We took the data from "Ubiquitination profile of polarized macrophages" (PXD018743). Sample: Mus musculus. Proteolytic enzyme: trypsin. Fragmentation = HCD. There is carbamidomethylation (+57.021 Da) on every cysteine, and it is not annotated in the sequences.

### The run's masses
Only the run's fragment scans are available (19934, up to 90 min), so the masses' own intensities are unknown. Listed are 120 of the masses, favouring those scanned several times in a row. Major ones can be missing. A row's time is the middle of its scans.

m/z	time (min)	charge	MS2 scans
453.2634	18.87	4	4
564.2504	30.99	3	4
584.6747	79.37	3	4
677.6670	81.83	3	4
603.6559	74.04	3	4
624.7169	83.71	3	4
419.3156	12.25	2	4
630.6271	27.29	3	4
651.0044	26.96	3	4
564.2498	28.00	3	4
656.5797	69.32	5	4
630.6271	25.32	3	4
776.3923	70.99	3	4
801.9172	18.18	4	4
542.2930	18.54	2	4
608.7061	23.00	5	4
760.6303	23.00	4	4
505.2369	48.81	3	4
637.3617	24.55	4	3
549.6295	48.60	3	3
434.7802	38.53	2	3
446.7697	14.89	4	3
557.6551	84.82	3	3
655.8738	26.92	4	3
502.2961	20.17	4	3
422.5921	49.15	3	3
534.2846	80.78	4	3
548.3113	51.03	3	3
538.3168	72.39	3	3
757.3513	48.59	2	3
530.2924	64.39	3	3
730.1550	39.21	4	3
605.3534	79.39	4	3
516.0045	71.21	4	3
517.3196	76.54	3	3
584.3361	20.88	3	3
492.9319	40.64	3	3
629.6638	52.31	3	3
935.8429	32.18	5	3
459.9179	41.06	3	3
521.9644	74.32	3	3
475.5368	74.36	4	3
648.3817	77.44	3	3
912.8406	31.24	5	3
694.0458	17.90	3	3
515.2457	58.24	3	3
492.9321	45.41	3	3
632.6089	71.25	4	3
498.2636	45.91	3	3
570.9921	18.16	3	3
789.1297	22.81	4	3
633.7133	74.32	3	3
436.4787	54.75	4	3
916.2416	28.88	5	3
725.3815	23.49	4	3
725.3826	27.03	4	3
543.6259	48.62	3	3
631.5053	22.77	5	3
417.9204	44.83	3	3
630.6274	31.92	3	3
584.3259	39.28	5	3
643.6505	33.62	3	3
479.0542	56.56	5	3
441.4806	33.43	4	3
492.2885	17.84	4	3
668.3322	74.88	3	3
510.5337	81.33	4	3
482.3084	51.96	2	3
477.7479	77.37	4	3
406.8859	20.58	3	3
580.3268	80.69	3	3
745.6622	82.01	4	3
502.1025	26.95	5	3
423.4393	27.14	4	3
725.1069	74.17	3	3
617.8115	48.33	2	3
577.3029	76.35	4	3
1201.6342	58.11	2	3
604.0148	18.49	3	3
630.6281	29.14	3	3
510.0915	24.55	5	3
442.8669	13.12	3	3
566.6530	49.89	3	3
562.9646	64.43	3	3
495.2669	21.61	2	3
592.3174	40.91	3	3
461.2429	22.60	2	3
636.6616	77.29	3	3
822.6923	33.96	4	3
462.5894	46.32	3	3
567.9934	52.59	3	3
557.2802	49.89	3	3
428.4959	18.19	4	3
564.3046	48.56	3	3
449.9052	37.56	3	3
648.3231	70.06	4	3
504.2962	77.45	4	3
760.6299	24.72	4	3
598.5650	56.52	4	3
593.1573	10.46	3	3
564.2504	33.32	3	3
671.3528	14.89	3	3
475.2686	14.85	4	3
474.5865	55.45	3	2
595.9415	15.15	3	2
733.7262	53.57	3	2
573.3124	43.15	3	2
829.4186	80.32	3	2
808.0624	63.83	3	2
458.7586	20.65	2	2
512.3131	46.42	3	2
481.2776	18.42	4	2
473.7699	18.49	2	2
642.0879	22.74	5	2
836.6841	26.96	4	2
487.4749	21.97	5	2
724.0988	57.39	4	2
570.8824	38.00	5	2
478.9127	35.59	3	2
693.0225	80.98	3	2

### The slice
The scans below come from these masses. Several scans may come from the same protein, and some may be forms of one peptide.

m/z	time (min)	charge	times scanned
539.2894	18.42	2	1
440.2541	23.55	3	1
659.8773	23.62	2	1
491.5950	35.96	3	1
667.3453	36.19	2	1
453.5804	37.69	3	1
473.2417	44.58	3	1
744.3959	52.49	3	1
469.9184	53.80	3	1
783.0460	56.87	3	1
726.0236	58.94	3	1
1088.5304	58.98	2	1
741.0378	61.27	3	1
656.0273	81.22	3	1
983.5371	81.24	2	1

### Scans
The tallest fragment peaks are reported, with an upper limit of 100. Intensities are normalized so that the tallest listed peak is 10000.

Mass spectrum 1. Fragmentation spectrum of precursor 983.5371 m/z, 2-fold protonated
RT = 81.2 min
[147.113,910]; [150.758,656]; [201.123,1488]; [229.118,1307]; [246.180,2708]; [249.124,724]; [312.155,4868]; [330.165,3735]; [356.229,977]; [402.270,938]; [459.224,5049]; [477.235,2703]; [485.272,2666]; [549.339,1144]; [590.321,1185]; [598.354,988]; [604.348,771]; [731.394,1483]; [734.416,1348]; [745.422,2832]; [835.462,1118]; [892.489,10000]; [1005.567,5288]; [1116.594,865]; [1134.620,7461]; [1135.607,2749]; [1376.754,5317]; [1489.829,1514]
ID: DLTFLK(gg)ELGTGQFGVVK, 0.99
Labelled peaks: {"y1": 147.113, "a2": 201.123, "b2": 229.118, "y2": 246.180, "internal TF": 249.124, "b3-H2O": 312.155, "b3": 330.165, "internal LK(gg)": 356.229, "y4": 402.270, "b4-H2O": 459.224, "b4": 477.235, "internal LK(gg)E": 485.272, "y5": 549.339, "b5": 590.321, "internal LK(gg)EL": 598.354, "internal TFLK(gg)": 604.348, "y7": 734.416, "y13²⁺": 745.422, "y8": 835.462, "y9": 892.489, "y10": 1005.567, "y11-H2O": 1116.594, "y11": 1134.620, "y12": 1376.754, "y13": 1489.829}

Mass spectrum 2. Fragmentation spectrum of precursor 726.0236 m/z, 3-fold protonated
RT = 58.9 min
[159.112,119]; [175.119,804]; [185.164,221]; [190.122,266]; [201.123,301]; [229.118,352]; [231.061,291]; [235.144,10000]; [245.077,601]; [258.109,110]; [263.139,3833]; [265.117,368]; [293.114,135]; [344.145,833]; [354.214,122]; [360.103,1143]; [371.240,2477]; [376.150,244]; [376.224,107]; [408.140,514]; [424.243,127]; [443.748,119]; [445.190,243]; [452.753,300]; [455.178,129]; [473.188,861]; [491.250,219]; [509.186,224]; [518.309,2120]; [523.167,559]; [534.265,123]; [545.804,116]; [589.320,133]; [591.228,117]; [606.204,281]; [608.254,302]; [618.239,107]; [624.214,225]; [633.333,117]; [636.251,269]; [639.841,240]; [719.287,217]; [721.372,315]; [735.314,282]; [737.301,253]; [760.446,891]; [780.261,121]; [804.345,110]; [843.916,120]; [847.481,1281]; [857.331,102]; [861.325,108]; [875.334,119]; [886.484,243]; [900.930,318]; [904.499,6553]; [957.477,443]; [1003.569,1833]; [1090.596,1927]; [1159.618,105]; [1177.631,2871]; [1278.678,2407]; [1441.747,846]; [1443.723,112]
ID: YVLDDEYTSSVGSK(gg)FPVR, 0.99
Labelled peaks: {"y1": 175.119, "internal LD-CO": 201.123, "internal LD": 229.118, "internal DD": 231.061, "a2": 235.144, "internal DE": 245.077, "b2": 263.139, "internal YT": 265.117, "internal EY": 293.114, "internal LDD": 344.145, "y3-NH3": 354.214, "internal DDE": 360.103, "y3": 371.240, "b3": 376.224, "internal DEY": 408.140, "y6²⁺": 424.243, "y7-H2O²⁺": 443.748, "y7²⁺": 452.753, "internal LDDE": 473.188, "b4": 491.250, "internal DEYT": 509.186, "y4": 518.309, "internal DDEY": 523.167, "internal GSK(gg)F": 534.265, "y9²⁺": 545.804, "y10²⁺": 589.320, "y11²⁺": 639.841, "y12²⁺": 721.372, "b6": 735.314, "y5": 760.446, "y6": 847.481, "y7-H2O": 886.484, "y15²⁺": 900.930, "y7": 904.499, "y8": 1003.569, "y9": 1090.596, "y10-H2O": 1159.618, "y10": 1177.631, "y11": 1278.678, "y12": 1441.747}

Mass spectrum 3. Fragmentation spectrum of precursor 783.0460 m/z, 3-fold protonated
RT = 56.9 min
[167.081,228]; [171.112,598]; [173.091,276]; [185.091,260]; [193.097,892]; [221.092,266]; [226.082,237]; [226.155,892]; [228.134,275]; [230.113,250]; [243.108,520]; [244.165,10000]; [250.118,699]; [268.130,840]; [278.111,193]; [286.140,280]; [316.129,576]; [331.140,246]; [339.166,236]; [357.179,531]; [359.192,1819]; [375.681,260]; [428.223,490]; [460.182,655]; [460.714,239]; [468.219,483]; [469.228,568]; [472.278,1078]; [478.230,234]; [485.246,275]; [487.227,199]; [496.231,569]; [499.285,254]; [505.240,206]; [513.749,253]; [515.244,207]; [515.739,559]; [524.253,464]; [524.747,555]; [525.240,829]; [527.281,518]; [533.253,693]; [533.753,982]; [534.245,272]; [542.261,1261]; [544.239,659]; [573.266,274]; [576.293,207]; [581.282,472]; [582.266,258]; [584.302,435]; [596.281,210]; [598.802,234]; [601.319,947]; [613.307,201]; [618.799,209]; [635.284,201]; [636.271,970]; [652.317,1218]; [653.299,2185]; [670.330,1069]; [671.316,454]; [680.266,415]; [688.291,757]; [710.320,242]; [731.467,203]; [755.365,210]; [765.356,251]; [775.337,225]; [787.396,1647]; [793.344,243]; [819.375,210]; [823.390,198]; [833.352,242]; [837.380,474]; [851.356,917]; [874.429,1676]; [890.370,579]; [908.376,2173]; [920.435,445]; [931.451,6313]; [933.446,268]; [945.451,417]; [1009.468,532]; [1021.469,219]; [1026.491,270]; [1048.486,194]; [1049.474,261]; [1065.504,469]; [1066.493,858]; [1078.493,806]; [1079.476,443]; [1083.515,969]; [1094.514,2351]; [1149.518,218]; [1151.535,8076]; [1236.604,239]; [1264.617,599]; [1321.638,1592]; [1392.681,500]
ID: QNK(gg)NAPSTAGLGYGSWEIDPK, 0.99
Labelled peaks: {"internal PS-H2O": 167.081, "internal GL": 171.112, "internal TA": 173.091, "internal PS": 185.091, "internal GY-CO": 193.097, "internal GY": 221.092, "b2-NH3": 226.082, "y2-H2O": 226.155, "internal GLG": 228.134, "internal TAG": 230.113, "b2": 243.108, "y2": 244.165, "internal PST-H2O": 268.130, "internal GYG": 278.111, "internal PST": 286.140, "internal WE": 316.129, "internal GSW": 331.140, "internal APST": 357.179, "y3": 359.192, "b6-NH3²⁺": 375.681, "internal K(gg)NA": 428.223, "internal GSWE": 460.182, "b3-NH3": 468.219, "b8-H2O²⁺": 469.228, "y4": 472.278, "b8²⁺": 478.230, "b3": 485.246, "b9-NH3²⁺": 505.240, "b9²⁺": 513.749, "internal PSTAGL": 527.281, "b10-H2O²⁺": 533.253, "b10-NH3²⁺": 533.753, "b10²⁺": 542.261, "internal WEID": 544.239, "b4-H2O": 581.282, "b4-NH3": 582.266, "b11²⁺": 598.802, "y5": 601.319, "b12-NH3²⁺": 618.799, "b5-H2O": 652.317, "b5-NH3": 653.299, "b5": 670.330, "y6": 787.396, "b7-NH3": 837.380, "y7": 874.429, "y8": 931.451, "b9-NH3": 1009.468, "b9": 1026.491, "b10-H2O": 1065.504, "b10-NH3": 1066.493, "b10": 1083.515, "y9": 1094.514, "y10": 1151.535, "b12-NH3": 1236.604, "y11": 1264.617, "y12": 1321.638, "y13": 1392.681}

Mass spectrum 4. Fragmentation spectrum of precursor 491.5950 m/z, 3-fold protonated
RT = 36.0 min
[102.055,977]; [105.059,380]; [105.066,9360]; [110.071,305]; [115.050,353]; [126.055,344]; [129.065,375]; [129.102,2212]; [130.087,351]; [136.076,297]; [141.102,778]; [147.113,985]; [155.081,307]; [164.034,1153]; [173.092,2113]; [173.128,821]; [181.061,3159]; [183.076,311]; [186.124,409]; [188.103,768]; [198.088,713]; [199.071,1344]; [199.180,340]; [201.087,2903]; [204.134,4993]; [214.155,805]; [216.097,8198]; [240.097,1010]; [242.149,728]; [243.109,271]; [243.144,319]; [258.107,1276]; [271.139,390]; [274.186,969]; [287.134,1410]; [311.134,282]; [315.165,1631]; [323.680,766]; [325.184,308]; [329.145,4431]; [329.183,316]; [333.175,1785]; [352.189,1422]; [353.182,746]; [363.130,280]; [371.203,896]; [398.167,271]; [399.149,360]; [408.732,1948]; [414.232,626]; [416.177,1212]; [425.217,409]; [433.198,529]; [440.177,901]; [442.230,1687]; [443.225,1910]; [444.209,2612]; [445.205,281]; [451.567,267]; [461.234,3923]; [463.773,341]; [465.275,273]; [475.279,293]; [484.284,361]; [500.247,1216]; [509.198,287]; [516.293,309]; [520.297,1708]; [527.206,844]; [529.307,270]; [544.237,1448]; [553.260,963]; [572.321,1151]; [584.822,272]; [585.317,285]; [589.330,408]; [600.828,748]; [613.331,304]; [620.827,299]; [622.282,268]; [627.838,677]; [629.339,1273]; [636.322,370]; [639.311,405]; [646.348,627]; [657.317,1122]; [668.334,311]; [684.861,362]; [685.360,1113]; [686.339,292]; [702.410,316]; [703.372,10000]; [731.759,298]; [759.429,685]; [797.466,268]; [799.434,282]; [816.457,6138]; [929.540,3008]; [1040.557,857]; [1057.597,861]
ID: SQAEQLLK(gg)QEGK, 0.99
Labelled peaks: {"immonium E": 102.055, "y1-H2O": 129.102, "y1-NH3": 130.087, "y1": 147.113, "internal AE-CO": 173.092, "internal AE-H2O": 183.076, "y2-H2O": 186.124, "a2": 188.103, "b2-H2O": 198.088, "b2-NH3": 199.071, "internal AE": 201.087, "y2": 204.134, "internal QL-CO": 214.155, "b2": 216.097, "internal EQ-H2O": 240.097, "internal QL": 242.149, "internal EQ": 258.107, "b3": 287.134, "internal QAE-H2O": 311.134, "y3-H2O": 315.165, "internal QAE": 329.145, "y3": 333.175, "y5²⁺": 352.189, "internal K(gg)Q": 371.203, "b4-H2O": 398.167, "b4-NH3": 399.149, "y6²⁺": 408.732, "b4": 416.177, "internal AEQL": 442.230, "y4-H2O": 443.225, "y4-NH3": 444.209, "y4": 461.234, "y7²⁺": 465.275, "internal LK(gg)Q": 484.284, "internal K(gg)QE": 500.247, "y8-H2O²⁺": 520.297, "b5-NH3": 527.206, "y8²⁺": 529.307, "b5": 544.237, "y9-H2O²⁺": 584.822, "y9-NH3²⁺": 585.317, "internal LK(gg)QE": 613.331, "y10-NH3²⁺": 620.827, "y10²⁺": 629.339, "b6-H2O": 639.311, "b6": 657.317, "y11-NH3²⁺": 684.861, "y5-H2O": 685.360, "y5-NH3": 686.339, "y5": 703.372, "y6-NH3": 799.434, "y6": 816.457, "y7": 929.540, "y8": 1057.597}

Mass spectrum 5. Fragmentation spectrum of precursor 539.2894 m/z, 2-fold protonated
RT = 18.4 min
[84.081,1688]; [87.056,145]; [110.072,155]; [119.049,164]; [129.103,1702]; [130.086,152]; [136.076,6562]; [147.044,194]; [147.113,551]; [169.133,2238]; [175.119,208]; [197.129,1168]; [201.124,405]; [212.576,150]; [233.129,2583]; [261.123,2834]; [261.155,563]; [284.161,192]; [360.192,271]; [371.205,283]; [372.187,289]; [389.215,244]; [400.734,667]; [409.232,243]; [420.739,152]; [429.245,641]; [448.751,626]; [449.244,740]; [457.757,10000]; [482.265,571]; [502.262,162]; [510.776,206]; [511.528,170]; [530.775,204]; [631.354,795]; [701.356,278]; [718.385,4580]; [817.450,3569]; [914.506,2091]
ID: YPVSK(gg)QNK, 0.99
Labelled peaks: {"immonium K-NH3": 84.081, "immonium N": 87.056, "y1-H2O": 129.103, "y1-NH3": 130.086, "immonium Y": 136.076, "y1": 147.113, "internal PV-CO": 169.133, "internal PV": 197.129, "a2": 233.129, "b2": 261.123, "y2": 261.155, "internal PVS": 284.161, "b3": 360.192, "y3-H2O": 371.205, "y3-NH3": 372.187, "y3": 389.215, "y6²⁺": 409.232, "internal VSK(gg)": 429.245, "y7-H2O²⁺": 448.751, "y7-NH3²⁺": 449.244, "y7²⁺": 457.757, "parent-NH3²⁺": 530.775, "y4": 631.354, "y5-NH3": 701.356, "y5": 718.385, "y6": 817.450, "y7": 914.506}

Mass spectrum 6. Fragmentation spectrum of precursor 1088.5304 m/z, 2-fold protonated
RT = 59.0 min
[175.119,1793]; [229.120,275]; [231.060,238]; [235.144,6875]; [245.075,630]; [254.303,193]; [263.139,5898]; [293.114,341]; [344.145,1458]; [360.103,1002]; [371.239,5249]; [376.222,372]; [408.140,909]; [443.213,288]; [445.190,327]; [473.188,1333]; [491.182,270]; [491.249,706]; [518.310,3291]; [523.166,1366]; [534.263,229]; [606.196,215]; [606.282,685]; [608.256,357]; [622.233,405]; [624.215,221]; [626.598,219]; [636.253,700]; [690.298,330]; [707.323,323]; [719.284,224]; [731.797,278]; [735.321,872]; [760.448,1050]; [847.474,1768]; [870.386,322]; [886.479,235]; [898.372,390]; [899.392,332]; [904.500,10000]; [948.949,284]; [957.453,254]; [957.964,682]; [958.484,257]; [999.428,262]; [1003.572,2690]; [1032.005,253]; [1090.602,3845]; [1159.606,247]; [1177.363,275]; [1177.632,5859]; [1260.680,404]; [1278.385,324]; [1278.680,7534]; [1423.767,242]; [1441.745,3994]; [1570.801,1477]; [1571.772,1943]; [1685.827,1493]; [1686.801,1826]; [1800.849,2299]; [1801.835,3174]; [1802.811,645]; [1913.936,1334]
Same neutral mass as scan 2, in a different charge state and at about the same time. Recurring here: that scan's y5, y6, y7, y8, y9, y10, y11 and y12.
ID: YVLDDEYTSSVGSK(gg)FPVR, 0.99
Labelled peaks: {"y1": 175.119, "internal LD": 229.120, "internal DD": 231.060, "a2": 235.144, "internal DE": 245.075, "b2": 263.139, "internal EY": 293.114, "internal LDD": 344.145, "internal DDE": 360.103, "y3": 371.239, "b3": 376.222, "internal DEY": 408.140, "internal VLDD": 443.213, "internal LDDE": 473.188, "b4": 491.249, "y4": 518.310, "internal DDEY": 523.166, "b5": 606.282, "a6": 707.323, "b6": 735.321, "y5": 760.448, "y6": 847.474, "a7": 870.386, "y7-H2O": 886.479, "b7": 898.372, "y7": 904.500, "y16-NH3²⁺": 948.949, "y16²⁺": 957.453, "b8": 999.428, "y8": 1003.572, "y9": 1090.602, "y10-H2O": 1159.606, "y10": 1177.632, "y11-H2O": 1260.680, "y11": 1278.680, "y12": 1441.745, "y13": 1570.801, "y14": 1685.827, "y15": 1800.849, "y16": 1913.936}

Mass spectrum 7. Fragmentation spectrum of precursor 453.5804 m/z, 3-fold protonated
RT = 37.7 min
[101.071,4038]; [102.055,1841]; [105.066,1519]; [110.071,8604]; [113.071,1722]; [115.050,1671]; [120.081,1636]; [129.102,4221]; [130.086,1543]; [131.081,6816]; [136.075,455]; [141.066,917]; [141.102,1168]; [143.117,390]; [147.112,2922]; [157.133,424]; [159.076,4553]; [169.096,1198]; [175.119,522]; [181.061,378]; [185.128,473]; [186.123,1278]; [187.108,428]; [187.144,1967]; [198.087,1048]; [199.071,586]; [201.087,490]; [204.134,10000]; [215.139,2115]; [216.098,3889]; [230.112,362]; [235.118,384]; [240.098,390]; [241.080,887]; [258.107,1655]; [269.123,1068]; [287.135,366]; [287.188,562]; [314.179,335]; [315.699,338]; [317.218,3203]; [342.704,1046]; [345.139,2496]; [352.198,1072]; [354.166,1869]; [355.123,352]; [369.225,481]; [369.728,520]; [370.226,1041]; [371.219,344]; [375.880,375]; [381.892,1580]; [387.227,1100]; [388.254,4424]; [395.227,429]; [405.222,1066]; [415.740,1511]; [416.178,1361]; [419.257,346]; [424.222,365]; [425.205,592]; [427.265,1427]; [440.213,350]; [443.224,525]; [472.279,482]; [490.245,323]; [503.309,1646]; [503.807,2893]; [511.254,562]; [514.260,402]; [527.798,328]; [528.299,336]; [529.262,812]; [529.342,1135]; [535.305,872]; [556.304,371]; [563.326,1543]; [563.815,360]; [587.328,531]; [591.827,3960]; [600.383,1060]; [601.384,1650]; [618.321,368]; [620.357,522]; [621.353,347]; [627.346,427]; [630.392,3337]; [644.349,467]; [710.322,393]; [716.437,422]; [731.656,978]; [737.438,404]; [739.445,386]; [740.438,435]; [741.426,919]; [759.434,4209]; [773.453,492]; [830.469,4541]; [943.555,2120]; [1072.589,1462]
ID: SQAELQLKQEGK, 0.50; else SQAEQLLKQEGK, 0.15; else another sequence or form, 0.35
These differ by one swap of neighbours.
Labelled peaks (best match): {"immonium Q": 101.071, "immonium E": 102.055, "y1-H2O": 129.102, "y1-NH3": 130.086, "y1": 147.112, "y2-H2O": 186.123, "y2-NH3": 187.108, "b2-H2O": 198.087, "b2-NH3": 199.071, "y2": 204.134, "b2": 216.098, "b3-H2O": 269.123, "b3": 287.135, "y6-H2O²⁺": 342.704, "y7²⁺": 415.740, "b4": 416.178, "y4-H2O": 443.224, "y8²⁺": 472.279, "b5-H2O": 511.254, "y9-H2O²⁺": 527.798, "y9-H2O²⁺+i": 528.299, "b5": 529.262, "y10-NH3²⁺": 563.815, "y11-H2O²⁺": 627.346, "y7": 830.469, "y8": 943.555, "y9": 1072.589}

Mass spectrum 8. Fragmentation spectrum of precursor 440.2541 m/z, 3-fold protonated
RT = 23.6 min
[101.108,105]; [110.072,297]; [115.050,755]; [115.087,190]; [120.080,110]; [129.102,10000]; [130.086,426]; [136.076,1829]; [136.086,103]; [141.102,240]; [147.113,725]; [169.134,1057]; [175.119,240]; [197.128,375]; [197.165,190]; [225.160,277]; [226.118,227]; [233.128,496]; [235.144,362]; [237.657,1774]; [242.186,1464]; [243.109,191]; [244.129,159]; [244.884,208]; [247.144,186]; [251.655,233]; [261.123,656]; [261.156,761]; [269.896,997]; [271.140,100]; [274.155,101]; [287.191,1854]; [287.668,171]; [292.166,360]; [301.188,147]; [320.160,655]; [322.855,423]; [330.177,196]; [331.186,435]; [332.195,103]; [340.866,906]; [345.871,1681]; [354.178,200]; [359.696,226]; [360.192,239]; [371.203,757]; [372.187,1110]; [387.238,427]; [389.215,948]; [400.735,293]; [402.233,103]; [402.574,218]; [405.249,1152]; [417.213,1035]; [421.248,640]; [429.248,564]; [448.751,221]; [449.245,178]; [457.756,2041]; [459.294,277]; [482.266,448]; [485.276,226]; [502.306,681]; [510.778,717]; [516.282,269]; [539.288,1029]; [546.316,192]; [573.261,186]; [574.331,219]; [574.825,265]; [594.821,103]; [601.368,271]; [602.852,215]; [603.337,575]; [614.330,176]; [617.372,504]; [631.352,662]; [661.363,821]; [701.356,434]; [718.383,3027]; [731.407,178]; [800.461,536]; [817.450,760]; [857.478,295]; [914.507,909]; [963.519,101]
Relative to scan 5, this peptide measures about 241.18 Da heavier. The peaks in common include that scan's y1, y2, y3, y4, y5, y6, y7 and y7²⁺. Moved by the same mass: that scan's b2 to 502.306 (b4 here), b3 to 601.368 (b5 here).
ID: LKYPVSK(gg)QNK, 0.99
Labelled peaks: {"immonium K": 101.108, "y1-H2O": 129.102, "y1-NH3": 130.086, "immonium Y": 136.076, "y1": 147.113, "b2-NH3": 225.160, "b2": 242.186, "y2-NH3": 244.129, "b4²⁺": 251.655, "y2": 261.156, "b5²⁺": 301.188, "y5²⁺": 359.696, "internal YPV": 360.192, "y3-H2O": 371.203, "y3-NH3": 372.187, "b3-H2O": 387.238, "y3": 389.215, "b3": 405.249, "internal VSK(gg)": 429.248, "y7-H2O²⁺": 448.751, "y7-NH3²⁺": 449.245, "y7²⁺": 457.756, "b4-NH3": 485.276, "b4": 502.306, "y8²⁺": 539.288, "y9-NH3²⁺": 594.821, "b5": 601.368, "y9²⁺": 603.337, "y4-NH3": 614.330, "y4": 631.352, "y5-NH3": 701.356, "y5": 718.383, "y6": 817.450, "y7": 914.507}

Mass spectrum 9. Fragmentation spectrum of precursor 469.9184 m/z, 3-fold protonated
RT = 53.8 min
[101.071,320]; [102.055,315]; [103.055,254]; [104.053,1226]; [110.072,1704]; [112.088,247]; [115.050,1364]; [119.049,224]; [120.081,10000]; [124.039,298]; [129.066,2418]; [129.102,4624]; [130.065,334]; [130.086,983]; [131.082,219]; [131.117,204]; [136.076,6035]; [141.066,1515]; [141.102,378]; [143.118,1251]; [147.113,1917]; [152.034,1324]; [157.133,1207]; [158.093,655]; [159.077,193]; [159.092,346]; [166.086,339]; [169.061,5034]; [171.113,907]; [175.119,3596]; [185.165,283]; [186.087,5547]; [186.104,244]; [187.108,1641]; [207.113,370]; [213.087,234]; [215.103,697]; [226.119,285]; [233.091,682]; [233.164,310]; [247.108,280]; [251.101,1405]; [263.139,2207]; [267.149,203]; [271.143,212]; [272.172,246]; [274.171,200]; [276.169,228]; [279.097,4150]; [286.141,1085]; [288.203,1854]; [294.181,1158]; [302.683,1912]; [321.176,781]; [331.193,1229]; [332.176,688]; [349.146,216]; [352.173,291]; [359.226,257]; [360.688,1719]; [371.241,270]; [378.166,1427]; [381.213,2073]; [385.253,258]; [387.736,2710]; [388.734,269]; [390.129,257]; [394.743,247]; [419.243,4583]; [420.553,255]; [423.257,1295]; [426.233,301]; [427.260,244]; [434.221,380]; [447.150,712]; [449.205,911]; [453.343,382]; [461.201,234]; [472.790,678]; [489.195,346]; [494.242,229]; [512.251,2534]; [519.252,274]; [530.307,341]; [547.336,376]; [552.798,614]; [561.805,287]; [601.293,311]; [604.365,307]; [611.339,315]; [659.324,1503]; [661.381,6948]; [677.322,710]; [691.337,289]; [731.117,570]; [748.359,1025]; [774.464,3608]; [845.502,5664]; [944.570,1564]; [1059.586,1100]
ID: GQYDVAIK(gg)MIR, 0.99
Labelled peaks: {"immonium Q": 101.071, "immonium M": 104.053, "immonium R-NH3": 112.088, "immonium Y": 136.076, "internal VA-CO": 143.118, "a2": 158.093, "b2-NH3": 169.061, "internal VA": 171.113, "y1": 175.119, "b2": 186.087, "internal DV-CO": 187.108, "internal DV": 215.103, "internal YD-CO": 251.101, "internal YD": 279.097, "internal DVA": 286.141, "y2": 288.203, "y4²⁺": 331.193, "internal YDV": 378.166, "y5²⁺": 387.736, "y3": 419.243, "y6²⁺": 423.257, "b4-NH3": 447.150, "internal YDVA": 449.205, "y7²⁺": 472.790, "y8²⁺": 530.307, "y4": 661.381, "y5": 774.464, "y6": 845.502, "y7": 944.570}

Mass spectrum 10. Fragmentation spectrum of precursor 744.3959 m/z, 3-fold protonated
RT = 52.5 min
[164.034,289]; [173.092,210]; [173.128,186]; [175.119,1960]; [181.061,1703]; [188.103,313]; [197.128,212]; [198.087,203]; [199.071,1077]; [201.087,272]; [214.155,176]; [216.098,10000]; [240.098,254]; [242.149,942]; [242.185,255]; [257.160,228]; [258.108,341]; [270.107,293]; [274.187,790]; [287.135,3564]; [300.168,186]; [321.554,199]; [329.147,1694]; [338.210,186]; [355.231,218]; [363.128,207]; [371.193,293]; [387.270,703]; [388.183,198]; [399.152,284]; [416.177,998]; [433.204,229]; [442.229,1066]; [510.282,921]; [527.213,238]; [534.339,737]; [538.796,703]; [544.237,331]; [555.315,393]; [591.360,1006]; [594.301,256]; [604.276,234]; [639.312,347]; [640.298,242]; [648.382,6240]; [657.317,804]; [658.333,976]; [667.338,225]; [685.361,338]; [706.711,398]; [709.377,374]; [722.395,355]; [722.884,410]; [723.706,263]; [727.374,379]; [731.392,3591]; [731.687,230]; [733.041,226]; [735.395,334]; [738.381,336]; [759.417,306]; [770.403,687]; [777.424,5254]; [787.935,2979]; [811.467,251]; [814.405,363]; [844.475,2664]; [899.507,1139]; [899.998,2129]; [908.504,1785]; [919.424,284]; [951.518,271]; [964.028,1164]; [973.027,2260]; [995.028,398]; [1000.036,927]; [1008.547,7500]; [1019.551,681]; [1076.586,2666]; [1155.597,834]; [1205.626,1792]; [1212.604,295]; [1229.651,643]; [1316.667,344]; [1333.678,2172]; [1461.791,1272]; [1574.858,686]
Relative to scan 4, this peptide measures about 758.40 Da heavier. Shared peaks include scan 4's b2, b3, b4, b5 and b6. Moved by the same mass, divided by the ion's charge: that scan's y5 to 1461.791 (y12 here), y5²⁺ to 731.392 (y12²⁺ here), y6 to 1574.858 (y13 here), y6²⁺ to 787.935 (y13²⁺ here), y7²⁺ to 844.475 (y14²⁺ here).
ID: SQAEQLLKQEGK(gg)EGGFIVR, 0.99
Labelled peaks: {"internal AE-CO": 173.092, "y1": 175.119, "a2": 188.103, "b2-H2O": 198.087, "b2-NH3": 199.071, "internal AE": 201.087, "internal QL-CO": 214.155, "b2": 216.098, "internal EQ-H2O": 240.098, "internal QL": 242.149, "internal LK": 242.185, "y2-NH3": 257.160, "internal EQ": 258.108, "b3-NH3": 270.107, "y2": 274.187, "b3": 287.135, "internal GK(gg)": 300.168, "internal QAE": 329.147, "internal QLL": 355.231, "internal EQL": 371.193, "y3": 387.270, "a4": 388.183, "b4-NH3": 399.152, "b4": 416.177, "internal AEQL": 442.229, "y8²⁺": 510.282, "b5-NH3": 527.213, "y4": 534.339, "y9²⁺": 538.796, "b5": 544.237, "y5": 591.360, "b6-H2O": 639.312, "b6-NH3": 640.298, "y6": 648.382, "b6": 657.317, "y12-NH3²⁺": 722.884, "y12²⁺": 731.392, "y7-H2O": 759.417, "b7": 770.403, "y7": 777.424, "y13²⁺": 787.935, "y14²⁺": 844.475, "y15-H2O²⁺": 899.507, "y15-NH3²⁺": 899.998, "y15²⁺": 908.504, "y16-H2O²⁺": 964.028, "y16²⁺": 973.027, "y17-NH3²⁺": 1000.036, "y17²⁺": 1008.547, "y9": 1076.586, "b10": 1155.597, "y10": 1205.626, "y11-NH3": 1316.667, "y11": 1333.678, "y12": 1461.791, "y13": 1574.858}

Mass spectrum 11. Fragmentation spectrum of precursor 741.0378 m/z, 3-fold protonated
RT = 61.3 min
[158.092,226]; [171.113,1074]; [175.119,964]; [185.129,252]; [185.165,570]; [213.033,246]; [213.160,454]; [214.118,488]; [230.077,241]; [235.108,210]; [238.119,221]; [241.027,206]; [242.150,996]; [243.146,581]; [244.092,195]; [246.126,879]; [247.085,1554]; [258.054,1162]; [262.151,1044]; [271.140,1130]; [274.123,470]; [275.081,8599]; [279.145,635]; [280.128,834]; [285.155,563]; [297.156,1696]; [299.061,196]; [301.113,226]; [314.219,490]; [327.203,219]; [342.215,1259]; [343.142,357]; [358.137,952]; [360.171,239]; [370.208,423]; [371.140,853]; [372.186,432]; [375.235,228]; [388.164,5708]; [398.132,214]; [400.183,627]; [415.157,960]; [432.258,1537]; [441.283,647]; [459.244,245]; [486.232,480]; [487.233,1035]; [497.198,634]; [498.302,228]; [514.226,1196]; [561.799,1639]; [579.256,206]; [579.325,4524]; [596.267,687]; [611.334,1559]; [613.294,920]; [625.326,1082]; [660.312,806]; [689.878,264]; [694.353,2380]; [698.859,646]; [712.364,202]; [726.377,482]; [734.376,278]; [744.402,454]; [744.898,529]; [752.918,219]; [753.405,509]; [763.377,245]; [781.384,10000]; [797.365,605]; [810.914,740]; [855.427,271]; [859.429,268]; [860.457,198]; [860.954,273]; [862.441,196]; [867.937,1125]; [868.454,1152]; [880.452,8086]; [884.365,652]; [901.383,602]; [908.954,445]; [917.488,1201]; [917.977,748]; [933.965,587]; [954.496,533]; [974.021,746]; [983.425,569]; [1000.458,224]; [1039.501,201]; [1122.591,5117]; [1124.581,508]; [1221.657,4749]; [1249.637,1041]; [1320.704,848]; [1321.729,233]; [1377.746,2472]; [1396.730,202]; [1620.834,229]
ID: NCLVNDQGVVK(gg)VSDFGLSR, 0.99
Labelled peaks: {"y1-NH3": 158.092, "internal GL": 171.113, "y1": 175.119, "internal LV-CO": 185.165, "internal LV": 213.160, "internal VN": 214.118, "internal ND": 230.077, "internal DQ": 244.092, "internal CL-CO": 246.126, "a2": 247.085, "b2-NH3": 258.054, "y2": 262.151, "internal CL": 274.123, "b2": 275.081, "internal QGV": 285.155, "internal DQG": 301.113, "internal VK(gg)-CO": 314.219, "internal LVN": 327.203, "internal VK(gg)": 342.215, "internal NDQ": 358.137, "a3": 360.171, "b3-NH3": 371.140, "y3": 375.235, "b3": 388.164, "internal DQGV": 400.183, "internal NDQG": 415.157, "y4": 432.258, "internal VVK(gg)": 441.283, "b4": 487.233, "internal GVVK(gg)": 498.302, "y9²⁺": 561.799, "y5": 579.325, "y10²⁺": 611.334, "y6": 694.353, "y13-H2O²⁺": 744.402, "y13-NH3²⁺": 744.898, "y13²⁺": 753.405, "y7-H2O": 763.377, "y7": 781.384, "y14²⁺": 810.914, "y15-NH3²⁺": 859.429, "y8-H2O": 862.441, "y15²⁺": 867.937, "y8": 880.452, "b8-NH3": 884.365, "b8": 901.383, "y17²⁺": 974.021, "b9-NH3": 983.425, "b9": 1000.458, "y9": 1122.591, "y10": 1221.657, "y12": 1377.746, "y14": 1620.834}

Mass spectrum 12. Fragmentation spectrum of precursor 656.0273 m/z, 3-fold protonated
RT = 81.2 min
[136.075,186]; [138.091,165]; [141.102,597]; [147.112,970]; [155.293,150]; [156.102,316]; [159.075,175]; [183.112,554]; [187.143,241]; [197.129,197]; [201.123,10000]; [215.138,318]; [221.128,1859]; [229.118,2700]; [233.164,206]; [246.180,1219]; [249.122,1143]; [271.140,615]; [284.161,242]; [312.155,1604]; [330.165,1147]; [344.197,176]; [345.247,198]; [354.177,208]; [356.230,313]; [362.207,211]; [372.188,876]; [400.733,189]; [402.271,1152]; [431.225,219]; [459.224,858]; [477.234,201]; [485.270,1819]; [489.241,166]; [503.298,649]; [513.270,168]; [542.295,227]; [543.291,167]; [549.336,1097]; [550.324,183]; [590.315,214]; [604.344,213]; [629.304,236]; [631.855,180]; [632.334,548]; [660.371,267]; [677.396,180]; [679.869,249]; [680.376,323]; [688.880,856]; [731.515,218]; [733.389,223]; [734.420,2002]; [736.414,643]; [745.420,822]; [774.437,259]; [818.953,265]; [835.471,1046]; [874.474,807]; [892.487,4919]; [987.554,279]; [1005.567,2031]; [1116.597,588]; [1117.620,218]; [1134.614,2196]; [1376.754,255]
The same neutral mass as scan 1, in a different charge state and at about the same time. Shared peaks include that scan's y5, y7, y8, y9, y10, y11, y12 and y13²⁺.
ID: DLTFLK(gg)ELGTGQFGVVK, 0.99
Labelled peaks: {"y1": 147.112, "internal GT": 159.075, "internal LT-CO": 187.143, "internal LT-H2O": 197.129, "a2": 201.123, "internal LT": 215.138, "internal TF-CO": 221.128, "b2": 229.118, "y2": 246.180, "internal TF": 249.122, "b3-H2O": 312.155, "b3": 330.165, "internal LTF-H2O": 344.197, "y3": 345.247, "internal K(gg)E-H2O": 354.177, "internal LK(gg)": 356.230, "internal LTF": 362.207, "internal K(gg)E": 372.188, "y4": 402.271, "b4-H2O": 459.224, "b4": 477.234, "internal LK(gg)E": 485.270, "internal FLK(gg)": 503.298, "internal K(gg)ELG": 542.295, "y5": 549.336, "b5": 590.315, "internal TFLK(gg)": 604.344, "y6-NH3": 660.371, "y6": 677.396, "y12-H2O²⁺": 679.869, "y12-H2O²⁺+i": 680.376, "y12²⁺": 688.880, "y7": 734.420, "y13-H2O²⁺": 736.414, "y13²⁺": 745.420, "y14²⁺": 818.953, "y8": 835.471, "y9-H2O": 874.474, "y9": 892.487, "y10-H2O": 987.554, "y10": 1005.567, "y11-H2O": 1116.597, "y11": 1134.614, "y12": 1376.754}

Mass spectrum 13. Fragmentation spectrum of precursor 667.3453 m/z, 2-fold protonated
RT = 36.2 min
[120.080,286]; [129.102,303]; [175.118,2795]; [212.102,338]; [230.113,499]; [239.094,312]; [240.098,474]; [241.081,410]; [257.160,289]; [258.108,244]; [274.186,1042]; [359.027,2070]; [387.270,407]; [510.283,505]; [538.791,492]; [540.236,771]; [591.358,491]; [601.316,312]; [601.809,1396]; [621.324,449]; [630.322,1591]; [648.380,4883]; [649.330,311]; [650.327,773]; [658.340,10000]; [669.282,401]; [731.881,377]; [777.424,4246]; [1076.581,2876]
Compared with scan 10, the neutral mass is about 897.49 Da lighter. The peaks in common include scan 10's y2, y3, y5, y6, y7, y8²⁺, y9 and y9²⁺. Shifted by that mass: scan 10's b10 to 258.108 (b2 here).
ID: QEGK(gg)EGGFIVR, 0.99
Labelled peaks: {"immonium F": 120.080, "y1": 175.118, "a2": 230.113, "b2-H2O": 240.098, "b2-NH3": 241.081, "y2-NH3": 257.160, "b2": 258.108, "y2": 274.186, "y3": 387.270, "y8²⁺": 510.283, "y9²⁺": 538.791, "b4-NH3": 540.236, "y5": 591.358, "y6": 648.380, "parent-H2O²⁺": 658.340, "b5-NH3": 669.282, "y7": 777.424, "y9": 1076.581}

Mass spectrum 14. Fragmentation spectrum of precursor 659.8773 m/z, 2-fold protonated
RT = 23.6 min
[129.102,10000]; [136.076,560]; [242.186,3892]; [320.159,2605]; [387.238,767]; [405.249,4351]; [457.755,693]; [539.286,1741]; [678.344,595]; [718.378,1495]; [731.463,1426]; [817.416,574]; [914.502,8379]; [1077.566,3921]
The same neutral mass as scan 8, in a different charge state and at about the same time. The peaks in common include scan 8's b2, b3, y5, y7, y7²⁺ and y8²⁺.
ID: LKYPVSK(gg)QNK, 0.90
Labelled peaks: {"y1-H2O": 129.102, "immonium Y": 136.076, "b2": 242.186, "b3-H2O": 387.238, "b3": 405.249, "y7²⁺": 457.755, "y8²⁺": 539.286, "y5": 718.378, "y7": 914.502, "y8": 1077.566}

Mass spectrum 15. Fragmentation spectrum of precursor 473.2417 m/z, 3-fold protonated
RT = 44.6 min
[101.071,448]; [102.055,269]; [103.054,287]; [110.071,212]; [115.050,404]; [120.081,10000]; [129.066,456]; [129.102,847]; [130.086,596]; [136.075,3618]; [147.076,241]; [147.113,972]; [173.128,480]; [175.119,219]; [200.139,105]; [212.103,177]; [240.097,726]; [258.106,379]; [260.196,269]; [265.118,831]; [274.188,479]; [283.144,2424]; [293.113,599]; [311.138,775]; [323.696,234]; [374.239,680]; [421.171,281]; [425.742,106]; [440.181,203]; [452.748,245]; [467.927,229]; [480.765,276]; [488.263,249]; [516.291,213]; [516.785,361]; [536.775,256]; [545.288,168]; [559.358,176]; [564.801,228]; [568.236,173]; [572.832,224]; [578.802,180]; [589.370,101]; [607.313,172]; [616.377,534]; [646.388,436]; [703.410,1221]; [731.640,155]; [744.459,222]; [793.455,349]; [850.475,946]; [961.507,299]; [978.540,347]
ID: FYEQFSK(gg)NIK, 0.99
Labelled peaks: {"immonium Q": 101.071, "immonium E": 102.055, "immonium F": 120.081, "y1-H2O": 129.102, "y1-NH3": 130.086, "immonium Y": 136.075, "y1": 147.113, "internal EQ-H2O": 240.097, "internal EQ": 258.106, "y2": 260.196, "internal YE-CO": 265.118, "a2": 283.144, "internal YE": 293.113, "b2": 311.138, "y3": 374.239, "internal YEQ": 421.171, "y6²⁺": 425.742, "b3": 440.181, "y7-H2O²⁺": 480.765, "y8-H2O²⁺": 545.288, "b4": 568.236, "y4": 616.377, "y5": 703.410, "y6": 850.475, "y7-NH3": 961.507, "y7": 978.540}

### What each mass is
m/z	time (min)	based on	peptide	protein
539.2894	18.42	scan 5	YPVSK(gg)QNK	Btk
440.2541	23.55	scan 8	LKYPVSK(gg)QNK	Btk
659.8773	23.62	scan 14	LKYPVSK(gg)QNK	Btk
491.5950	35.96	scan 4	SQAEQLLK(gg)QEGK	Btk
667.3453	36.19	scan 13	QEGK(gg)EGGFIVR	Btk
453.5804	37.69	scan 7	SQAELQLKQEGK (uncertain)	-
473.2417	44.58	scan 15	FYEQFSK(gg)NIK	Hsp90aa1
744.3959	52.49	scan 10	SQAEQLLKQEGK(gg)EGGFIVR	Btk
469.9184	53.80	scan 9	GQYDVAIK(gg)MIR	Btk
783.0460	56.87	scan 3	QNK(gg)NAPSTAGLGYGSWEIDPK	Btk
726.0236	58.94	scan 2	YVLDDEYTSSVGSK(gg)FPVR	Btk
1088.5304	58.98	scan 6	YVLDDEYTSSVGSK(gg)FPVR	Btk
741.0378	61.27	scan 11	NCLVNDQGVVK(gg)VSDFGLSR	Btk
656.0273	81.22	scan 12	DLTFLK(gg)ELGTGQFGVVK	Btk
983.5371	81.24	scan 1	DLTFLK(gg)ELGTGQFGVVK	Btk

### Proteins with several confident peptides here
- Scans 1, 2, 3, 4, 5, 6, 8, 9, 10, 11, 12, 13 and 14: 10 peptides of Tyrosine-protein kinase BTK (Btk, P35991). These scans cover residues 289-307, 373-417, 423-433 and 526-562 of its 659 residues.